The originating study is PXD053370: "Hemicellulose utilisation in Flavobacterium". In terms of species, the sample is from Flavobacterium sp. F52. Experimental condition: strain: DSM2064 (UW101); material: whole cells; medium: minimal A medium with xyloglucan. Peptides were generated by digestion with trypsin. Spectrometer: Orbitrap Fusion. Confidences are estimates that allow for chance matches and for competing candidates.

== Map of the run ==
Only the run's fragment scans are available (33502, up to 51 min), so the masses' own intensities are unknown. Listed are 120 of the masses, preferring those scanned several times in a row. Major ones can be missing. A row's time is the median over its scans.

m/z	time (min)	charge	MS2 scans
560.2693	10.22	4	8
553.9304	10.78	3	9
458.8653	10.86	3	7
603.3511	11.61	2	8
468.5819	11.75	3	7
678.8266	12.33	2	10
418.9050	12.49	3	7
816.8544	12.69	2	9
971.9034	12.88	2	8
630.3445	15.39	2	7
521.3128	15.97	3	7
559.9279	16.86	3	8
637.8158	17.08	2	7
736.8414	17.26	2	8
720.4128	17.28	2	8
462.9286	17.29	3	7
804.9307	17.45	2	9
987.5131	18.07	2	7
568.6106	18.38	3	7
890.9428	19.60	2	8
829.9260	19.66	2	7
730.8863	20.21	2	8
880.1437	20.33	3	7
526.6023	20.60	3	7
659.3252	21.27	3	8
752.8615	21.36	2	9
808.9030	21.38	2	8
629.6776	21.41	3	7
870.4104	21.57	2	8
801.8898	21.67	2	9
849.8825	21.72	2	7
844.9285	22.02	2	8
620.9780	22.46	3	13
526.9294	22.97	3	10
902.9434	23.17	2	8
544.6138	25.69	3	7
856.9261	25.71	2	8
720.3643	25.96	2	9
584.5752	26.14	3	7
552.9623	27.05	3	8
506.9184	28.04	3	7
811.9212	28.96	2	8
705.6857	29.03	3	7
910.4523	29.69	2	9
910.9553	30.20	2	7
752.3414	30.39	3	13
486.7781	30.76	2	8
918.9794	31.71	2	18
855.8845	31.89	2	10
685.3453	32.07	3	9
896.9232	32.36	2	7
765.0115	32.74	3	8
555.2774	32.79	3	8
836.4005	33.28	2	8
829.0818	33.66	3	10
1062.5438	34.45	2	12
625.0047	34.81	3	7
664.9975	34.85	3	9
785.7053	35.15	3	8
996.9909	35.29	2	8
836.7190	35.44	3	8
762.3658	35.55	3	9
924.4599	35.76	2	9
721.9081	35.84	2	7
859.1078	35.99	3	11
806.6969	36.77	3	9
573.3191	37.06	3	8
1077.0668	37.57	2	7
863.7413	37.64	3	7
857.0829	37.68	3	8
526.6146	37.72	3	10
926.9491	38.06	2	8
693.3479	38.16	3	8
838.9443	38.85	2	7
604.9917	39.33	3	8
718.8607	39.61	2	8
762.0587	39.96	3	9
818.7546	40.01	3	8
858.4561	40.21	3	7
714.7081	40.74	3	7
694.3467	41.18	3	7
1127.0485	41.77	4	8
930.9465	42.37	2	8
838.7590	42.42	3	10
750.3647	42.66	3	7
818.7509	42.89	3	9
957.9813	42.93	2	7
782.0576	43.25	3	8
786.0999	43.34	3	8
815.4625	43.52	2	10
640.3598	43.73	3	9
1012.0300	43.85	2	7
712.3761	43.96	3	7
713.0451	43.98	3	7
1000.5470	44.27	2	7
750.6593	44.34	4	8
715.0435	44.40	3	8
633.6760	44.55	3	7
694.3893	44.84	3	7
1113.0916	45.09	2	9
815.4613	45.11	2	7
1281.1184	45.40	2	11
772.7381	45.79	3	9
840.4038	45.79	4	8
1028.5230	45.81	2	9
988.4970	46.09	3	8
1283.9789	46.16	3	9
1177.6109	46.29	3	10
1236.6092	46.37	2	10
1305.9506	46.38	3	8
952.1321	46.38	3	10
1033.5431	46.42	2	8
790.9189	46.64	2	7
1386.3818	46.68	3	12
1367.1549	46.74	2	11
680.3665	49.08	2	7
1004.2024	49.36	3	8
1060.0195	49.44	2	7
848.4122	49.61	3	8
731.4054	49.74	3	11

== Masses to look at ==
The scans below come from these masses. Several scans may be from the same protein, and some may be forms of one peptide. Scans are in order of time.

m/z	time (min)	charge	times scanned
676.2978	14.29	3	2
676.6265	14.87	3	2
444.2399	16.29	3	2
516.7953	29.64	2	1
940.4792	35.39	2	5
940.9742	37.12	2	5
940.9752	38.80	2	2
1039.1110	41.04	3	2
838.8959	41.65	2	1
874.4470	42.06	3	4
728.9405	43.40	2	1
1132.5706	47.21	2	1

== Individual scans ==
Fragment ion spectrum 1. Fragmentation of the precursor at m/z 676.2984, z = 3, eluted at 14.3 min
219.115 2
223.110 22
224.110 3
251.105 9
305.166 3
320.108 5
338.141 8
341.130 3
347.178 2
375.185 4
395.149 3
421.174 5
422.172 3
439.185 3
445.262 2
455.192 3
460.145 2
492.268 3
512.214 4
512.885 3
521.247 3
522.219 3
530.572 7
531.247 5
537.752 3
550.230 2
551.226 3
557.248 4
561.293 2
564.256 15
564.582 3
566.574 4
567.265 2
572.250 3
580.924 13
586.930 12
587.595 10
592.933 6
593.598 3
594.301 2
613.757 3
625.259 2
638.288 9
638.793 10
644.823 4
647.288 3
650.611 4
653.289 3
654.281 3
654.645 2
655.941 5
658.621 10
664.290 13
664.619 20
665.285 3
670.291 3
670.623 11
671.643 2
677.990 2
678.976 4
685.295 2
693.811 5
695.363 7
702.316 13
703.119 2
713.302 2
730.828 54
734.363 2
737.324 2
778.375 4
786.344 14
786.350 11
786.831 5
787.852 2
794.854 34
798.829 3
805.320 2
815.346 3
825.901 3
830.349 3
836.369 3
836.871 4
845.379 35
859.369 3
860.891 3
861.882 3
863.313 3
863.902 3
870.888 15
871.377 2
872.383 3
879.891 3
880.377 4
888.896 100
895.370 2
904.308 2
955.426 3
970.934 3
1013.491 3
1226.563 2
Assignments: 223.110 is a(2) | 251.105 is b(2) | 421.174 is b(4)-H2O | 439.185 is b(4) | 445.262 is y(3) | 521.247 is int. YSNR | 537.752 is y(8)²⁺ | 592.933 is y(15)³⁺ | 638.288 is y(10)²⁺ | 638.793 is y(10)²⁺ isotope | 647.288 is y(16)³⁺ | 670.291 is parent-H2O³⁺ | 670.623 is parent-NH3³⁺ | 693.811 is y(11)-NH3²⁺ | 695.363 is y(5) | 702.316 is y(11)²⁺ | 730.828 is y(12)²⁺ | 786.344 is y(13)-NH3²⁺ | 794.854 is y(13)²⁺ | 836.369 is y(14)-H2O²⁺ | 836.871 is y(14)-NH3²⁺ | 845.379 is y(14)²⁺ | 879.891 is y(15)-H2O²⁺ | 880.377 is y(15)-NH3²⁺ | 888.896 is y(15)²⁺ | 955.426 is y(7)-H2O
ID: SYSTQGQNSTYDYSNRR (0.99)

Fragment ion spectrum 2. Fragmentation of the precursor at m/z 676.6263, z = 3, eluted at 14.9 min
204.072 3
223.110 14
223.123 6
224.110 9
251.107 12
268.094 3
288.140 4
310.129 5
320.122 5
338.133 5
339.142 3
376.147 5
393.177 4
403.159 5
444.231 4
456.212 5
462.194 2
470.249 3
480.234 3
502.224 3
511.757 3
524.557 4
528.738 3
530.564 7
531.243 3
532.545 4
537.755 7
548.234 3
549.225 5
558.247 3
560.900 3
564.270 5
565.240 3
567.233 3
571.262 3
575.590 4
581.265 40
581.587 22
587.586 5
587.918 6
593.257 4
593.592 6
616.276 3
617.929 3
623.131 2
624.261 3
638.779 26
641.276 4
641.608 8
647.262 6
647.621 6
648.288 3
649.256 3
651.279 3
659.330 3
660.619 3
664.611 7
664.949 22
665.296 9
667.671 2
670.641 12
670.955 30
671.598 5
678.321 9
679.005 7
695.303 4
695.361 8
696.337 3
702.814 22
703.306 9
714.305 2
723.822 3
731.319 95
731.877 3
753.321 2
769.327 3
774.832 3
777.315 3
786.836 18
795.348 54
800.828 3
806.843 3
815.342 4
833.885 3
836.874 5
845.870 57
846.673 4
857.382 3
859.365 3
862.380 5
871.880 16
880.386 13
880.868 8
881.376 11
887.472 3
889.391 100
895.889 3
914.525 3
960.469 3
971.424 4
Relative to scan 1, the neutral mass is about 0.98 Da heavier. The peaks in common include that scan's b(2), y(5) and y(8)²⁺. Moved by the same mass, divided by the ion's charge: that scan's y(10)²⁺ to 638.779, y(11)²⁺ to 702.814, y(12)²⁺ to 731.319, y(13)²⁺ to 795.348, y(14)²⁺ to 845.870.
Assignments: 223.110 is a(2) | 251.107 is b(2) | 320.122 is b(3)-H2O | 338.133 is b(3) | 528.738 is y(8)-H2O²⁺ | 537.755 is y(8)²⁺ | 549.225 is b(5)-H2O | 567.233 is b(5) | 581.265 is y(9)²⁺ | 593.257 is y(15)³⁺ | 593.592 is y(15)³⁺ isotope | 624.261 is b(6) | 638.779 is y(10)²⁺ | 670.955 is parent-NH3³⁺ | 678.321 is y(5)-NH3 | 695.361 is y(5) | 702.814 is y(11)²⁺ | 731.319 is y(12)²⁺ | 786.836 is y(13)-NH3²⁺ | 795.348 is y(13)²⁺ | 836.874 is y(14)-H2O²⁺ | 845.870 is y(14)²⁺ | 880.386 is y(15)-H2O²⁺ | 880.868 is y(15)-NH3²⁺ | 881.376 is y(15)-NH3²⁺ isotope | 889.391 is y(15)²⁺
ID: SYSTQGQN(deam)STYDYSNRR (0.98)

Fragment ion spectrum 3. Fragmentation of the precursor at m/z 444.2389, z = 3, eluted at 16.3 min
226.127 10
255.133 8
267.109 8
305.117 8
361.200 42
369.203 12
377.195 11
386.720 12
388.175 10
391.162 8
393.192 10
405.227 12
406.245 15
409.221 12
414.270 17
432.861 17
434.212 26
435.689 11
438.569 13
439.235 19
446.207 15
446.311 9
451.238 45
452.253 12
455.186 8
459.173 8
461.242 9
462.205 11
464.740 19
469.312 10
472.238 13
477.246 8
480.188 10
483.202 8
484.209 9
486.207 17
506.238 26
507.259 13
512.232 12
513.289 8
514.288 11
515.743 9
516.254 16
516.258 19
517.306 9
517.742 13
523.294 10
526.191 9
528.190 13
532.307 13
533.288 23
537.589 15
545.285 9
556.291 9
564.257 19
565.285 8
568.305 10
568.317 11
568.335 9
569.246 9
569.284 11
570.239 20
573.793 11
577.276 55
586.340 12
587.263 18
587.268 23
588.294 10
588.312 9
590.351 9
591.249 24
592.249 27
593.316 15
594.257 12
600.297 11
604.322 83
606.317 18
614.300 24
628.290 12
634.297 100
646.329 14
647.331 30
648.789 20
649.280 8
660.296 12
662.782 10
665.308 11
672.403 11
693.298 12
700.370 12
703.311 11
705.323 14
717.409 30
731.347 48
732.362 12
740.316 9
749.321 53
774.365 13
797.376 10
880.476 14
Assignments: 226.127 is b(4)²⁺ | 405.227 is y(3) | 434.212 is b(4)-NH3 | 438.569 is parent-NH3³⁺ | 451.238 is b(4) | 516.258 is y(4)-NH3 | 533.288 is y(4) | 604.322 is y(5) | 614.300 is b(5) | 700.370 is y(6)-NH3 | 717.409 is y(6) | 880.476 is y(7)
ID: KANHYLAQMVR (0.98)

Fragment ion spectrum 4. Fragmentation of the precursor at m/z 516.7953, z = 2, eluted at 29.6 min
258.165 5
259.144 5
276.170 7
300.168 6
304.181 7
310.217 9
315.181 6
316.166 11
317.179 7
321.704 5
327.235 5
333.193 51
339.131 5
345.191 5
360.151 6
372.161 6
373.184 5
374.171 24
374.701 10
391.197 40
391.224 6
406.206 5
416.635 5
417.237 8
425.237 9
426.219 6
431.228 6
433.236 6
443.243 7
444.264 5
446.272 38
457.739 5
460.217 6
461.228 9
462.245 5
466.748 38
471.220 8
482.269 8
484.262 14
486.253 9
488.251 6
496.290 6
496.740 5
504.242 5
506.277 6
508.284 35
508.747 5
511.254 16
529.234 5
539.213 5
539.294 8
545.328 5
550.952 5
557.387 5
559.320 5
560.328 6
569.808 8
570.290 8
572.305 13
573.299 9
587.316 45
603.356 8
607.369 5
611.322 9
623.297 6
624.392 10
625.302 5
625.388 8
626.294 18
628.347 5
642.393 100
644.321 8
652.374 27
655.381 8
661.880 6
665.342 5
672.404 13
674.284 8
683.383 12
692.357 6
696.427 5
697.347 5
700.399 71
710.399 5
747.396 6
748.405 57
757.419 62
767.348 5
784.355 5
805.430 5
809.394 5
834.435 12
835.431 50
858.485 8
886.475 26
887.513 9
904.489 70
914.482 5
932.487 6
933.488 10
Assignments: 259.144 is b(2)-NH3 | 276.170 is b(2) | 300.168 is int. LW | 315.181 is y(2)-H2O | 316.166 is y(2)-NH3 | 321.704 is y(5)²⁺ | 333.193 is y(2) | 360.151 is int. FDP | 373.184 is b(3)-H2O | 374.171 is b(3)-NH3 | 391.197 is b(3) | 425.237 is int. DPVL | 446.272 is y(3) | 471.220 is b(4)-NH3 | 488.251 is b(4) | 496.290 is int. PVLW | 508.284 is parent-NH3²⁺ | 559.320 is a(5) | 570.290 is b(5)-NH3 | 587.316 is b(5) | 642.393 is y(5) | 672.404 is a(6) | 683.383 is b(6)-NH3 | 700.399 is b(6) | 757.419 is y(6) | 858.485 is a(7) | 886.475 is b(7) | 904.489 is y(7)
ID: KFDPVLWK (0.99)

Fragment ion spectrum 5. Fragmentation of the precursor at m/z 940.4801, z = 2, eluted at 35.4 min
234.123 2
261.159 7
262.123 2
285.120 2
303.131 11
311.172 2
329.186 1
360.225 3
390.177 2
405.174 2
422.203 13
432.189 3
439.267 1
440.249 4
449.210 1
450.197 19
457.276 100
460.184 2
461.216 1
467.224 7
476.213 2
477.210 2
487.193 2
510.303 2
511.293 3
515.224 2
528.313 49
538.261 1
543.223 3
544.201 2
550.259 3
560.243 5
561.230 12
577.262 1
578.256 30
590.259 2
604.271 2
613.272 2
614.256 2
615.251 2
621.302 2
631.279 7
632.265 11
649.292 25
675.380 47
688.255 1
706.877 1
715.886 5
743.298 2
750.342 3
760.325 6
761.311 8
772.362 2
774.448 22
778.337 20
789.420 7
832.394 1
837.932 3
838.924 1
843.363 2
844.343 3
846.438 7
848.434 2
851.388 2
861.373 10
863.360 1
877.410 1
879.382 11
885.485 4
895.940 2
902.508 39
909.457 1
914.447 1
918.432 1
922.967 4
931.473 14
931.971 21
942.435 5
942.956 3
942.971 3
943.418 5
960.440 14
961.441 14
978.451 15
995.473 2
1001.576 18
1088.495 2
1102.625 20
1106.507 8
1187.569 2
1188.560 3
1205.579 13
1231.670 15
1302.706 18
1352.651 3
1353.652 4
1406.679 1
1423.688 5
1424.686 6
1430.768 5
Assignments: 261.159 is y(2) | 285.120 is b(3)-H2O | 303.131 is b(3) | 311.172 is int. PVN | 360.225 is y(3) | 390.177 is int. NFQ | 422.203 is a(4) | 432.189 is b(4)-H2O | 439.267 is y(4)-H2O | 440.249 is y(4)-NH3 | 450.197 is b(4) | 457.276 is y(4) | 461.216 is int. NFQA | 476.213 is int. FQAE | 477.210 is int. SNFQ | 511.293 is y(5)-NH3 | 528.313 is y(5) | 550.259 is a(5) | 560.243 is b(5)-H2O | 561.230 is b(5)-NH3 | 578.256 is b(5) | 621.302 is a(6) | 631.279 is b(6)-H2O | 632.265 is b(6)-NH3 | 649.292 is b(6) | 675.380 is y(6) | 706.877 is y(13)-H2O²⁺ | 715.886 is y(13)²⁺ | 750.342 is a(7) | 760.325 is b(7)-H2O | 761.311 is b(7)-NH3 | 774.448 is y(7) | 778.337 is b(7) | 789.420 is y(14)²⁺ | 837.932 is y(15)-NH3²⁺ | 846.438 is y(15)²⁺ | 851.388 is a(8) | 861.373 is b(8)-H2O | 879.382 is b(8) | 885.485 is y(8)-NH3 | 902.508 is y(8) | 931.473 is parent-H2O²⁺ | 931.971 is parent-NH3²⁺ | 960.440 is b(9)-H2O | 961.441 is b(9)-H2O isotope | 978.451 is b(9) | 1001.576 is y(9) | 1088.495 is b(10)-H2O | 1102.625 is y(10) | 1106.507 is b(10) | 1187.569 is b(11)-H2O | 1188.560 is b(11)-NH3 | 1205.579 is b(11) | 1231.670 is y(11) | 1302.706 is y(12) | 1352.651 is b(12) | 1353.652 is b(12) isotope | 1423.688 is b(13) | 1424.686 is b(13) isotope | 1430.768 is y(13)
ID: TSNFQAETVQVFAPVNK (0.99)

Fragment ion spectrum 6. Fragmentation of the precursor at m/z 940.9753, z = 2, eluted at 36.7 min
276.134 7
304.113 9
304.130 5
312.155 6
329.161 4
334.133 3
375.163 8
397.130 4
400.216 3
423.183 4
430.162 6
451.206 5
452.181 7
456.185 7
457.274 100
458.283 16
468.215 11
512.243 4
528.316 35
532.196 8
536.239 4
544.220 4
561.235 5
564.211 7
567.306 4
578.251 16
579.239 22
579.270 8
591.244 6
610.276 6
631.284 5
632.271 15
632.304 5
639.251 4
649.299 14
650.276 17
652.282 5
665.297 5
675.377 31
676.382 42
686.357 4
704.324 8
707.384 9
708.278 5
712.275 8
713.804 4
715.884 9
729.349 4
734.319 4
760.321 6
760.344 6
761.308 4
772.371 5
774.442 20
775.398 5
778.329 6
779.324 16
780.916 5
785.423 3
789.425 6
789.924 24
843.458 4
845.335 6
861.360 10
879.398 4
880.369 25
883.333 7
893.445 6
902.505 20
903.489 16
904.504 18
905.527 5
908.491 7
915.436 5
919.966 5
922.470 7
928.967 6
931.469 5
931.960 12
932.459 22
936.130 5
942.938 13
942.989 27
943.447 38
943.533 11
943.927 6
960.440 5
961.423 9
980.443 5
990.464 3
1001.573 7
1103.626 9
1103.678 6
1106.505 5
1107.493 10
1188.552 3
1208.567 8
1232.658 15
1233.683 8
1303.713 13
Against scan 5, the neutral mass is about 0.99 Da heavier. Recurring here: that scan's y(4), y(5), y(6), y(7), y(8), y(9), y(13)²⁺ and y(14)²⁺. Moved by the same mass: that scan's b(3) to 304.113, b(5) to 579.239, b(6) to 650.276, b(7) to 779.324, b(8) to 880.369.
Assignments: 304.113 is b(3) | 457.274 is y(4) | 528.316 is y(5) | 561.235 is b(5)-H2O | 579.239 is b(5) | 632.271 is b(6)-H2O | 650.276 is b(6) | 675.377 is y(6) | 715.884 is y(13)²⁺ | 761.308 is b(7)-H2O | 774.442 is y(7) | 779.324 is b(7) | 780.916 is y(14)-NH3²⁺ | 789.425 is y(14)²⁺ | 880.369 is b(8) | 902.505 is y(8) | 931.960 is parent-H2O²⁺ | 932.459 is parent-NH3²⁺ | 961.423 is b(9)-H2O | 1001.573 is y(9) | 1107.493 is b(10) | 1188.552 is b(11)-H2O
ID: TSN(deam)FQAETVQVFAPVNK (0.85) or TSNFQAETVQVFAPVNK selected as M+1 (0.10)
The 1 Da shift has two readings: isotope or deamidation.

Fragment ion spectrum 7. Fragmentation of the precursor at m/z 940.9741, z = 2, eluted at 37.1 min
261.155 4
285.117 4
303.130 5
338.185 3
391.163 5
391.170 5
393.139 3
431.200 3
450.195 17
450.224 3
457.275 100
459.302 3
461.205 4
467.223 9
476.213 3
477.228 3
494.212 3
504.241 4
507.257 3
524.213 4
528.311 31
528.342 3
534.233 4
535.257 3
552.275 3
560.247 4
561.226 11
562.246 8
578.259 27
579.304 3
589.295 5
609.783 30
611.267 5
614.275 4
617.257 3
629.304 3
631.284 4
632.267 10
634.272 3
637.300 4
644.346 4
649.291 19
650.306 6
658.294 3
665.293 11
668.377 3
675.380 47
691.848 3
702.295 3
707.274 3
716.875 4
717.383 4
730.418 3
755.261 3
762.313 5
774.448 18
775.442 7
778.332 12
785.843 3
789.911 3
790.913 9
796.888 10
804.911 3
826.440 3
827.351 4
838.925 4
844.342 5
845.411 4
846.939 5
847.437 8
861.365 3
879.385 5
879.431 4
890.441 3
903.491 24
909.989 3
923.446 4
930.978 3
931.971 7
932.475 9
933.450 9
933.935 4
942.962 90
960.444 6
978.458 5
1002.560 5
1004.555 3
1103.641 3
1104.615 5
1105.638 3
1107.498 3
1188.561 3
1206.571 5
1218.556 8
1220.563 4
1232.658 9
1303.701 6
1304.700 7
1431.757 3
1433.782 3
Same precursor as scan 6 and at about the same time. A modification may sit on another residue here, which would move the fragments between the two sites. Shared peaks include that scan's b(10), y(4), y(5), y(6) and y(7).
Assignments: 261.155 is y(2) | 285.117 is b(3)-H2O | 303.130 is b(3) | 450.195 is b(4) | 457.275 is y(4) | 476.213 is int. FQAE | 528.311 is y(5) | 560.247 is b(5)-H2O | 561.226 is b(5)-NH3 | 578.259 is b(5) | 631.284 is b(6)-H2O | 632.267 is b(6)-NH3 | 649.291 is b(6) | 675.380 is y(6) | 774.448 is y(7) | 778.332 is b(7) | 789.911 is y(14)²⁺ | 846.939 is y(15)²⁺ | 847.437 is y(15)²⁺ isotope | 861.365 is b(8)-H2O | 879.385 is b(8) | 890.441 is y(16)²⁺ | 903.491 is y(8) | 931.971 is parent-H2O²⁺ | 932.475 is parent-NH3²⁺ | 960.444 is b(9)-H2O | 978.458 is b(9) | 1002.560 is y(9) | 1107.498 is b(10) | 1188.561 is b(11)-H2O | 1206.571 is b(11) | 1232.658 is y(11) | 1303.701 is y(12) | 1304.700 is y(12) isotope | 1431.757 is y(13)
ID: TSNFQAETVQ(deam)VFAPVNK (0.99)

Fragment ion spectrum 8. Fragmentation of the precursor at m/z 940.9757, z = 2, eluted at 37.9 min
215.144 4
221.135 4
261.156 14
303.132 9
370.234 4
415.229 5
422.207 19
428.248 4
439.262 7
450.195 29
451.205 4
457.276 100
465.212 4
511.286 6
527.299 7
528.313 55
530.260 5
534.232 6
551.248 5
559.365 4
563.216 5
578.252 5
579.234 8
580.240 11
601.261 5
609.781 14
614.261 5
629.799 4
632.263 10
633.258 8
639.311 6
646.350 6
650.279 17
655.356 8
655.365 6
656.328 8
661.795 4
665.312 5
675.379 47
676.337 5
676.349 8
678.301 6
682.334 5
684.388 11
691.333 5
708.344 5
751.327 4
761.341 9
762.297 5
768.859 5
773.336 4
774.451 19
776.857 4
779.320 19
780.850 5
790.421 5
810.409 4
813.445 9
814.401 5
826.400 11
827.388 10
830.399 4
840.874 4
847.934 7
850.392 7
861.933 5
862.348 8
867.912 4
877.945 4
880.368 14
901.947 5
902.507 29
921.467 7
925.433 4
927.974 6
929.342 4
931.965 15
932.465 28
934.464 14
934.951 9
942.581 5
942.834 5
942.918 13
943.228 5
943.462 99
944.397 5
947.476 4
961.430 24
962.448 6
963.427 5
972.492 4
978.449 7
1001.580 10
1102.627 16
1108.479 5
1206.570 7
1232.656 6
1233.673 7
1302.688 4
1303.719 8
Same precursor as scan 6. A modification may sit on another residue here, which would move the fragments between the two sites. The peaks in common include scan 6's b(7), b(8), y(4), y(5), y(6), y(7), y(8) and y(9).
Assignments: 261.156 is y(2) | 303.132 is b(3) | 428.248 is int. TVQV | 439.262 is y(4)-H2O | 450.195 is b(4) | 457.276 is y(4) | 511.286 is y(5)-NH3 | 528.313 is y(5) | 551.248 is a(5) | 579.234 is b(5) | 632.263 is b(6)-H2O | 633.258 is b(6)-NH3 | 650.279 is b(6) | 675.379 is y(6) | 751.327 is a(7) | 762.297 is b(7)-NH3 | 774.451 is y(7) | 779.320 is b(7) | 862.348 is b(8)-H2O | 880.368 is b(8) | 902.507 is y(8) | 931.965 is parent-H2O²⁺ | 932.465 is parent-NH3²⁺ | 961.430 is b(9)-H2O | 1001.580 is y(9) | 1102.627 is y(10) | 1206.570 is b(11)
ID: TSNFQ(deam)AETVQVFAPVNK (0.90) or TSN(deam)FQAETVQVFAPVNK (0.05)
Same sequence; the site is what is uncertain.

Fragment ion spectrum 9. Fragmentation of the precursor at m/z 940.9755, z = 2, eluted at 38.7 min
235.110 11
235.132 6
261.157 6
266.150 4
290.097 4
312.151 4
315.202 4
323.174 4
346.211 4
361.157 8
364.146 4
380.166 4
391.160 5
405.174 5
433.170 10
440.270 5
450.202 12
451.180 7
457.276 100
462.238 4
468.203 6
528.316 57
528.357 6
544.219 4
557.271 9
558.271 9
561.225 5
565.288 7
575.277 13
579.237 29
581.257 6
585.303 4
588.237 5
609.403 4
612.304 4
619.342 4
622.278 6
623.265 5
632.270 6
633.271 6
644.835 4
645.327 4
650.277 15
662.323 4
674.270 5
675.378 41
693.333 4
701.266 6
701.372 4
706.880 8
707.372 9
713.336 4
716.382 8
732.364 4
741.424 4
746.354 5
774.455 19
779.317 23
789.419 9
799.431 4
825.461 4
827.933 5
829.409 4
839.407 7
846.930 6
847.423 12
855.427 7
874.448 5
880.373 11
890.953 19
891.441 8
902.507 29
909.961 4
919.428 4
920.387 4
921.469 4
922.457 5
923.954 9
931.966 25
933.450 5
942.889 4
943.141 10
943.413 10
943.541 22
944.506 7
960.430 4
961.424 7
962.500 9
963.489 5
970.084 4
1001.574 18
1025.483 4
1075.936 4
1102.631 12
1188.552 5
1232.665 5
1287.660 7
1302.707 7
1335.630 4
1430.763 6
The same precursor as scan 8. A modification may sit on another residue here, which would move the fragments between the two sites. Shared peaks include that scan's y(2), y(4), y(5), y(6), y(7), y(8), y(9) and y(10).
Assignments: 261.157 is y(2) | 391.160 is int. N(deam)FQ | 433.170 is b(4)-H2O | 451.180 is b(4) | 457.276 is y(4) | 528.316 is y(5) | 561.225 is b(5)-H2O | 579.237 is b(5) | 622.278 is a(6) | 632.270 is b(6)-H2O | 650.277 is b(6) | 675.378 is y(6) | 706.880 is y(13)-H2O²⁺ | 707.372 is y(13)-NH3²⁺ | 774.455 is y(7) | 779.317 is b(7) | 789.419 is y(14)²⁺ | 846.930 is y(15)²⁺ | 880.373 is b(8) | 902.507 is y(8) | 931.966 is parent-H2O²⁺ | 961.424 is b(9)-H2O | 1001.574 is y(9) | 1102.631 is y(10) | 1188.552 is b(11)-H2O | 1302.707 is y(12) | 1335.630 is b(12)-H2O | 1430.763 is y(13)
ID: TSN(deam)FQAETVQVFAPVNK (0.98)

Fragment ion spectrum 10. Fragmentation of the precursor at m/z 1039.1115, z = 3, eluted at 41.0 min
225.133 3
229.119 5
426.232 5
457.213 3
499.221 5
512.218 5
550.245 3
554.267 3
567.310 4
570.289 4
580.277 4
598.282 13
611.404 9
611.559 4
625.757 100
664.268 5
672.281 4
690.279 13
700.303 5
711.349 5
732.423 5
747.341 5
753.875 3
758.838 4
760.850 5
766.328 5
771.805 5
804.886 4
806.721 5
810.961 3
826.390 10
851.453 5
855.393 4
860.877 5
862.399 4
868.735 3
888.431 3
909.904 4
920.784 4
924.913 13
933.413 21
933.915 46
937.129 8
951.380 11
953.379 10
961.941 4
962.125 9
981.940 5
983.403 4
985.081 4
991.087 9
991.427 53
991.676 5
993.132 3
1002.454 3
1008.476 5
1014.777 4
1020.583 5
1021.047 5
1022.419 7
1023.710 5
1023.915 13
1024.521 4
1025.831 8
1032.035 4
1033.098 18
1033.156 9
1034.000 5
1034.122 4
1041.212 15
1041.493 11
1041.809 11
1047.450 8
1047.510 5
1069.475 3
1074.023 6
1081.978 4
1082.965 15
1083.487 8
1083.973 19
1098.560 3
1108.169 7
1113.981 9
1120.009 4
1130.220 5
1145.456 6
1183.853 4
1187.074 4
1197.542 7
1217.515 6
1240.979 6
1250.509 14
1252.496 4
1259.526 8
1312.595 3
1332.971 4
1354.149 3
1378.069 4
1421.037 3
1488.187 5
Assignments: 499.221 is b(5) | 567.310 is int. PEQVI | 570.289 is a(6) | 580.277 is b(6)-H2O | 598.282 is b(6) | 625.757 is y(12)²⁺ | 664.268 is y(6) | 690.279 is y(13)²⁺ | 758.838 is b(13)²⁺ | 771.805 is y(14)²⁺ | 826.390 is b(8) | 933.413 is b(16)²⁺ | 951.380 is y(9) | 981.940 is b(17)²⁺ | 991.087 is y(26)³⁺ | 1022.419 is y(10) | 1023.915 is y(18)²⁺ | 1033.098 is parent-H2O³⁺ | 1041.493 is a(10) | 1047.450 is b(18)²⁺ | 1069.475 is b(10) | 1082.965 is b(19)²⁺ | 1145.456 is y(20)²⁺ | 1217.515 is b(22)-H2O²⁺ | 1250.509 is y(12) | 1259.526 is y(22)²⁺
ID: GSPEQVIDGWHYFGYEPMAGETDADMGR (0.90)

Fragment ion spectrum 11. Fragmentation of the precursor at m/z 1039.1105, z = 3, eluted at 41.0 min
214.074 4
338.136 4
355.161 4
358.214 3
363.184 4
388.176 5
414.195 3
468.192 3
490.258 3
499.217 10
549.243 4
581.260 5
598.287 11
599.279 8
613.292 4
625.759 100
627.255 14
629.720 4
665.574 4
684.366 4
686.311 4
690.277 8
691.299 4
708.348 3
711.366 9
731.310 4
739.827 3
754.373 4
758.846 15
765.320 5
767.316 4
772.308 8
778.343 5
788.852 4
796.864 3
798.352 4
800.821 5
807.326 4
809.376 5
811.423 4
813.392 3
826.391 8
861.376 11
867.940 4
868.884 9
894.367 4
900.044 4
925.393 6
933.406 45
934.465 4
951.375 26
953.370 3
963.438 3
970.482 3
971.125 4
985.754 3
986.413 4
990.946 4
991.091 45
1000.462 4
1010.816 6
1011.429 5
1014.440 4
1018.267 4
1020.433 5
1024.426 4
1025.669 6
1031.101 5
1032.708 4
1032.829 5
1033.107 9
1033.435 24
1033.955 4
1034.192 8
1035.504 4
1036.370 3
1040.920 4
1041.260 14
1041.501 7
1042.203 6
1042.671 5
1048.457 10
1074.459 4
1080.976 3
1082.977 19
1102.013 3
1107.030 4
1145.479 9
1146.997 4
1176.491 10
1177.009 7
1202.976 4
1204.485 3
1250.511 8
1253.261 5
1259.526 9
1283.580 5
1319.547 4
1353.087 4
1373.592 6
Same precursor as scan 10 and at about the same time. Shared peaks include that scan's b(19)²⁺, y(9), y(12), y(12)²⁺, y(13)²⁺, y(20)²⁺, y(22)²⁺ and y(26)³⁺.
Assignments: 355.161 is int. PEQ | 363.184 is y(3) | 499.217 is b(5) | 549.243 is y(5) | 581.260 is b(6)-NH3 | 598.287 is b(6) | 625.759 is y(12)²⁺ | 690.277 is y(13)²⁺ | 711.366 is b(7) | 758.846 is b(13)²⁺ | 765.320 is y(7) | 778.343 is b(14)-H2O²⁺ | 809.376 is b(8)-NH3 | 826.391 is b(8) | 868.884 is b(15)²⁺ | 894.367 is y(8) | 933.406 is b(16)²⁺ | 951.375 is y(9) | 991.091 is y(26)³⁺ | 1033.107 is parent-H2O³⁺ | 1033.435 is parent-NH3³⁺ | 1074.459 is b(19)-NH3²⁺ | 1082.977 is b(19)²⁺ | 1145.479 is y(20)²⁺ | 1202.976 is y(21)²⁺ | 1250.511 is y(12) | 1259.526 is y(22)²⁺ | 1319.547 is b(24)²⁺
ID: GSPEQVIDGWHYFGYEPMAGETDADMGR (0.90)

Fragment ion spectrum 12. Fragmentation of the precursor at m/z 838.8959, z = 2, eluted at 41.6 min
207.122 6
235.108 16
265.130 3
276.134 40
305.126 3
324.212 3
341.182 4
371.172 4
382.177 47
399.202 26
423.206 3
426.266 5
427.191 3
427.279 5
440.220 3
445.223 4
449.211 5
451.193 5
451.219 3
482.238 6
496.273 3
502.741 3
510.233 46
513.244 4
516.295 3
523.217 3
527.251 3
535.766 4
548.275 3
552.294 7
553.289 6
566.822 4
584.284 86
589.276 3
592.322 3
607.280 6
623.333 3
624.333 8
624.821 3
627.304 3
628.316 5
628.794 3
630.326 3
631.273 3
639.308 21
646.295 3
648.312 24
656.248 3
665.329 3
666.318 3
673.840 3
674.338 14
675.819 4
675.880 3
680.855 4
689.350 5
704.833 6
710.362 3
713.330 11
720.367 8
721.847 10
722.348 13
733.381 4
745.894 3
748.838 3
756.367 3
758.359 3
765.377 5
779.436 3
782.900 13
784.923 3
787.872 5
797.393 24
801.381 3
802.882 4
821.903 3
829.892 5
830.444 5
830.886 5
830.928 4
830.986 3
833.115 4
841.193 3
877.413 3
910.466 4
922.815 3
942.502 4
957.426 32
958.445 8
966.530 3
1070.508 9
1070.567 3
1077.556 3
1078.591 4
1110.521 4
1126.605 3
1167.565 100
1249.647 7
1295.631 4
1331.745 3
Assignments: 235.108 is b(2) | 276.134 is int. FQ | 371.172 is int. PIC(cam) | 382.177 is b(3) | 399.202 is y(7)²⁺ | 482.238 is a(4) | 510.233 is b(4) | 527.251 is y(9)-NH3²⁺ | 535.766 is y(9)²⁺ | 552.294 is y(4) | 584.284 is y(10)²⁺ | 589.276 is b(5)-H2O | 607.280 is b(5) | 623.333 is y(5) | 639.308 is y(11)-H2O²⁺ | 648.312 is y(11)²⁺ | 710.362 is y(6) | 713.330 is y(12)-NH3²⁺ | 720.367 is b(6) | 721.847 is y(12)²⁺ | 722.348 is y(12)²⁺ isotope | 797.393 is y(7) | 829.892 is parent-H2O²⁺ | 957.426 is y(8) | 1070.508 is y(9) | 1167.565 is y(10) | 1295.631 is y(11)
ID: SFFQPIC(cam)SSAFMVR (0.99)

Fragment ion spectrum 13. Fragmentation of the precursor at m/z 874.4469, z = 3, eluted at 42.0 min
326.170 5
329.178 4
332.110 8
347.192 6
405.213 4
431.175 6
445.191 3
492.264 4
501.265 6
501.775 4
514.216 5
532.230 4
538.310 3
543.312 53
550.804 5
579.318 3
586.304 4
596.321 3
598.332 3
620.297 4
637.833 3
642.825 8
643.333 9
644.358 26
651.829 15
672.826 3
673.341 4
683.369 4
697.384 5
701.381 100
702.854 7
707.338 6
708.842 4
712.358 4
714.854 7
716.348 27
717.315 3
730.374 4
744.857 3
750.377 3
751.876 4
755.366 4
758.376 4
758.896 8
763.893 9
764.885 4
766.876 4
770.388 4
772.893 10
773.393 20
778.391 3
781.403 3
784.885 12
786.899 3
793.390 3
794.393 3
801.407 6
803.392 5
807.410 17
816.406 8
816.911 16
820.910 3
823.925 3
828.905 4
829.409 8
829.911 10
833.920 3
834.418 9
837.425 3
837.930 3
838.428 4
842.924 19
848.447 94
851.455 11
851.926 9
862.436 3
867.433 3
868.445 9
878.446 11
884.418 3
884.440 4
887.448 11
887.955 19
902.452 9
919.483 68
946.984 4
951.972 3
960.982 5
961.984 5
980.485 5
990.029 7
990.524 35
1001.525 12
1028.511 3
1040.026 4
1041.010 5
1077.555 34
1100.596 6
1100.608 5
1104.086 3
Assignments: 326.170 is int. PID | 329.178 is y(3)-H2O | 332.110 is int. SDE | 347.192 is y(3) | 405.213 is b(3) | 431.175 is int. VSDE | 445.191 is int. SDEL | 492.264 is b(9)-H2O²⁺ | 501.265 is b(9)²⁺ | 543.312 is y(5) | 550.804 is b(10)²⁺ | 642.825 is b(12)-H2O²⁺ | 643.333 is b(12)-H2O²⁺ isotope | 644.358 is y(6) | 651.829 is b(12)²⁺ | 683.369 is y(7)-H2O | 701.381 is y(7) | 707.338 is b(13)-H2O²⁺ | 708.842 is y(14)-H2O²⁺ | 712.358 is b(6)-H2O | 716.348 is b(13)²⁺ | 730.374 is b(6) | 763.893 is b(14)-H2O²⁺ | 772.893 is b(14)²⁺ | 801.407 is b(7) | 807.410 is b(15)-H2O²⁺ | 816.406 is b(15)²⁺ | 816.911 is b(15)²⁺ isotope | 842.924 is b(16)-H2O²⁺ | 848.447 is y(8) | 851.926 is b(16)²⁺ | 868.445 is parent-H2O³⁺ | 878.446 is b(17)-H2O²⁺ | 884.440 is b(8)-H2O | 887.448 is b(17)²⁺ | 887.955 is b(17)²⁺ isotope | 902.452 is b(8) | 919.483 is y(9) | 951.972 is b(18)-H2O²⁺ | 960.982 is b(18)²⁺ | 980.485 is b(19)-H2O²⁺ | 990.524 is y(10) | 1001.525 is b(9) | 1040.026 is b(20)²⁺ | 1077.555 is y(11) | 1100.596 is b(10)
ID: FEKPIDATVVSDELSAAFGTPVEAK (0.99)

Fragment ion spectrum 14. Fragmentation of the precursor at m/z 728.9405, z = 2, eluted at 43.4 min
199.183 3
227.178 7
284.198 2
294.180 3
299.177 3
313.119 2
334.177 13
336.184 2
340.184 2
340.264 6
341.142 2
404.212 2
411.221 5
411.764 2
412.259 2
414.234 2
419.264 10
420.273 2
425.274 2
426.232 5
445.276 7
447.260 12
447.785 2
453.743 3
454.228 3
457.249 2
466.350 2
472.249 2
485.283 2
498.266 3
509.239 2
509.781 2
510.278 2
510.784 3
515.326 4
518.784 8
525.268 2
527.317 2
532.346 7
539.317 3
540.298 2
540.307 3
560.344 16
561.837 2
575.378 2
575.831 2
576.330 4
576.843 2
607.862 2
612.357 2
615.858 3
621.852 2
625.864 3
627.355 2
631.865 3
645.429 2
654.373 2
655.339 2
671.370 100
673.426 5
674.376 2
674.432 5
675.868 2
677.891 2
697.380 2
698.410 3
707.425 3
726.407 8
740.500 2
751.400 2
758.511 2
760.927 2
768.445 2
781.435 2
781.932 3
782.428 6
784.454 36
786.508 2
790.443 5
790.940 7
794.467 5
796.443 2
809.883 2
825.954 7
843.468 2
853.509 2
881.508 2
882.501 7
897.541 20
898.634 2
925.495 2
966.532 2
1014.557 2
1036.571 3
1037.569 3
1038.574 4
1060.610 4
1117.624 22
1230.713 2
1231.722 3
Assignments: 199.183 is a(2) | 227.178 is b(2) | 284.198 is int. LLG | 334.177 is int. LGY | 340.184 is int. LPE | 340.264 is b(3) | 445.276 is y(4) | 447.260 is int. LLGY | 454.228 is int. LPEN | 525.268 is int. PENLA | 532.346 is a(5) | 560.344 is b(5) | 615.858 is y(11)²⁺ | 645.429 is a(6) | 671.370 is y(6) | 673.426 is b(6) | 758.511 is a(7) | 784.454 is y(7) | 786.508 is b(7) | 897.541 is y(8) | 1060.610 is y(9) | 1117.624 is y(10) | 1230.713 is y(11)
ID: ILLGYLLPENLAK (0.99)

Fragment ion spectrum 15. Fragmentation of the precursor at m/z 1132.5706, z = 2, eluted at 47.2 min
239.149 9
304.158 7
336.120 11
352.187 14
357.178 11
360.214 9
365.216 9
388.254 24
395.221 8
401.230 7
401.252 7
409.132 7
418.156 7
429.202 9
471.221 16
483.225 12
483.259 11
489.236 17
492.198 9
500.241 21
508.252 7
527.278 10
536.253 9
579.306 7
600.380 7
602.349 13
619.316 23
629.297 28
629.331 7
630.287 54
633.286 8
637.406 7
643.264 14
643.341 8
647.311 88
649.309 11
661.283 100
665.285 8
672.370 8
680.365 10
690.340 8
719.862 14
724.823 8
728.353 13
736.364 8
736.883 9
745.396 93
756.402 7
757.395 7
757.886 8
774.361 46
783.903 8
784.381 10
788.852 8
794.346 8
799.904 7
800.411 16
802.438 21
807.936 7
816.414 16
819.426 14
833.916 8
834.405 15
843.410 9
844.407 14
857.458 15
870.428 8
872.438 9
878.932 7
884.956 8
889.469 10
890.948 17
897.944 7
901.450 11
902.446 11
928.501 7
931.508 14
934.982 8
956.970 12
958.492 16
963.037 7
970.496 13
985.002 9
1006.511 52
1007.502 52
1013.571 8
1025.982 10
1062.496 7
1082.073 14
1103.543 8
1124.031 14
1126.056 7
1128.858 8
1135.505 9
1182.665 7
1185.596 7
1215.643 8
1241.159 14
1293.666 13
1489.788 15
Assignments: 352.187 is y(3) | 429.202 is b(5) | 483.225 is b(6)-NH3 | 500.241 is b(6) | 579.306 is y(5) | 619.316 is a(7) | 629.297 is b(7)-H2O | 630.287 is b(7)-NH3 | 647.311 is b(7) | 680.365 is y(6) | 857.458 is b(9) | 958.492 is b(10) | 1124.031 is parent-NH3²⁺
ID: NTGGVAFPITSQYTFTLNVSF (0.90)

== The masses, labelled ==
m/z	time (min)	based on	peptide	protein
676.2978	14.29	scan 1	SYSTQGQNSTYDYSNRR	-
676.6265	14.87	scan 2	SYSTQGQN(deam)STYDYSNRR	-
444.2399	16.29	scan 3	KANHYLAQMVR	Peptidase (A0AAC9GHT7)
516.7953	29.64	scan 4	KFDPVLWK	Multi anti extrusion protein MatE (A0A444W281)
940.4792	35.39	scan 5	TSNFQAETVQVFAPVNK	-
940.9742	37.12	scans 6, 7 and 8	TSNFQAETVQ(deam)VFAPVNK	-
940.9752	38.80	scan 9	TSN(deam)FQAETVQVFAPVNK	-
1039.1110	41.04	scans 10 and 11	GSPEQVIDGWHYFGYEPMAGETDADMGR	-
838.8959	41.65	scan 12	SFFQPIC(cam)SSAFMVR	-
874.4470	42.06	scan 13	FEKPIDATVVSDELSAAFGTPVEAK	-
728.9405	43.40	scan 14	ILLGYLLPENLAK	Multi anti extrusion protein MatE (A0A444W281)
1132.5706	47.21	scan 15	NTGGVAFPITSQYTFTLNVSF	-

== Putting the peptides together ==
- Scans 4 and 14: 2 peptides of Multi anti extrusion protein MatE (NU08_0659, A0A444W281, Flavobacterium anhuiense). These scans cover residues 217-224 and 249-261 of its 486 residues.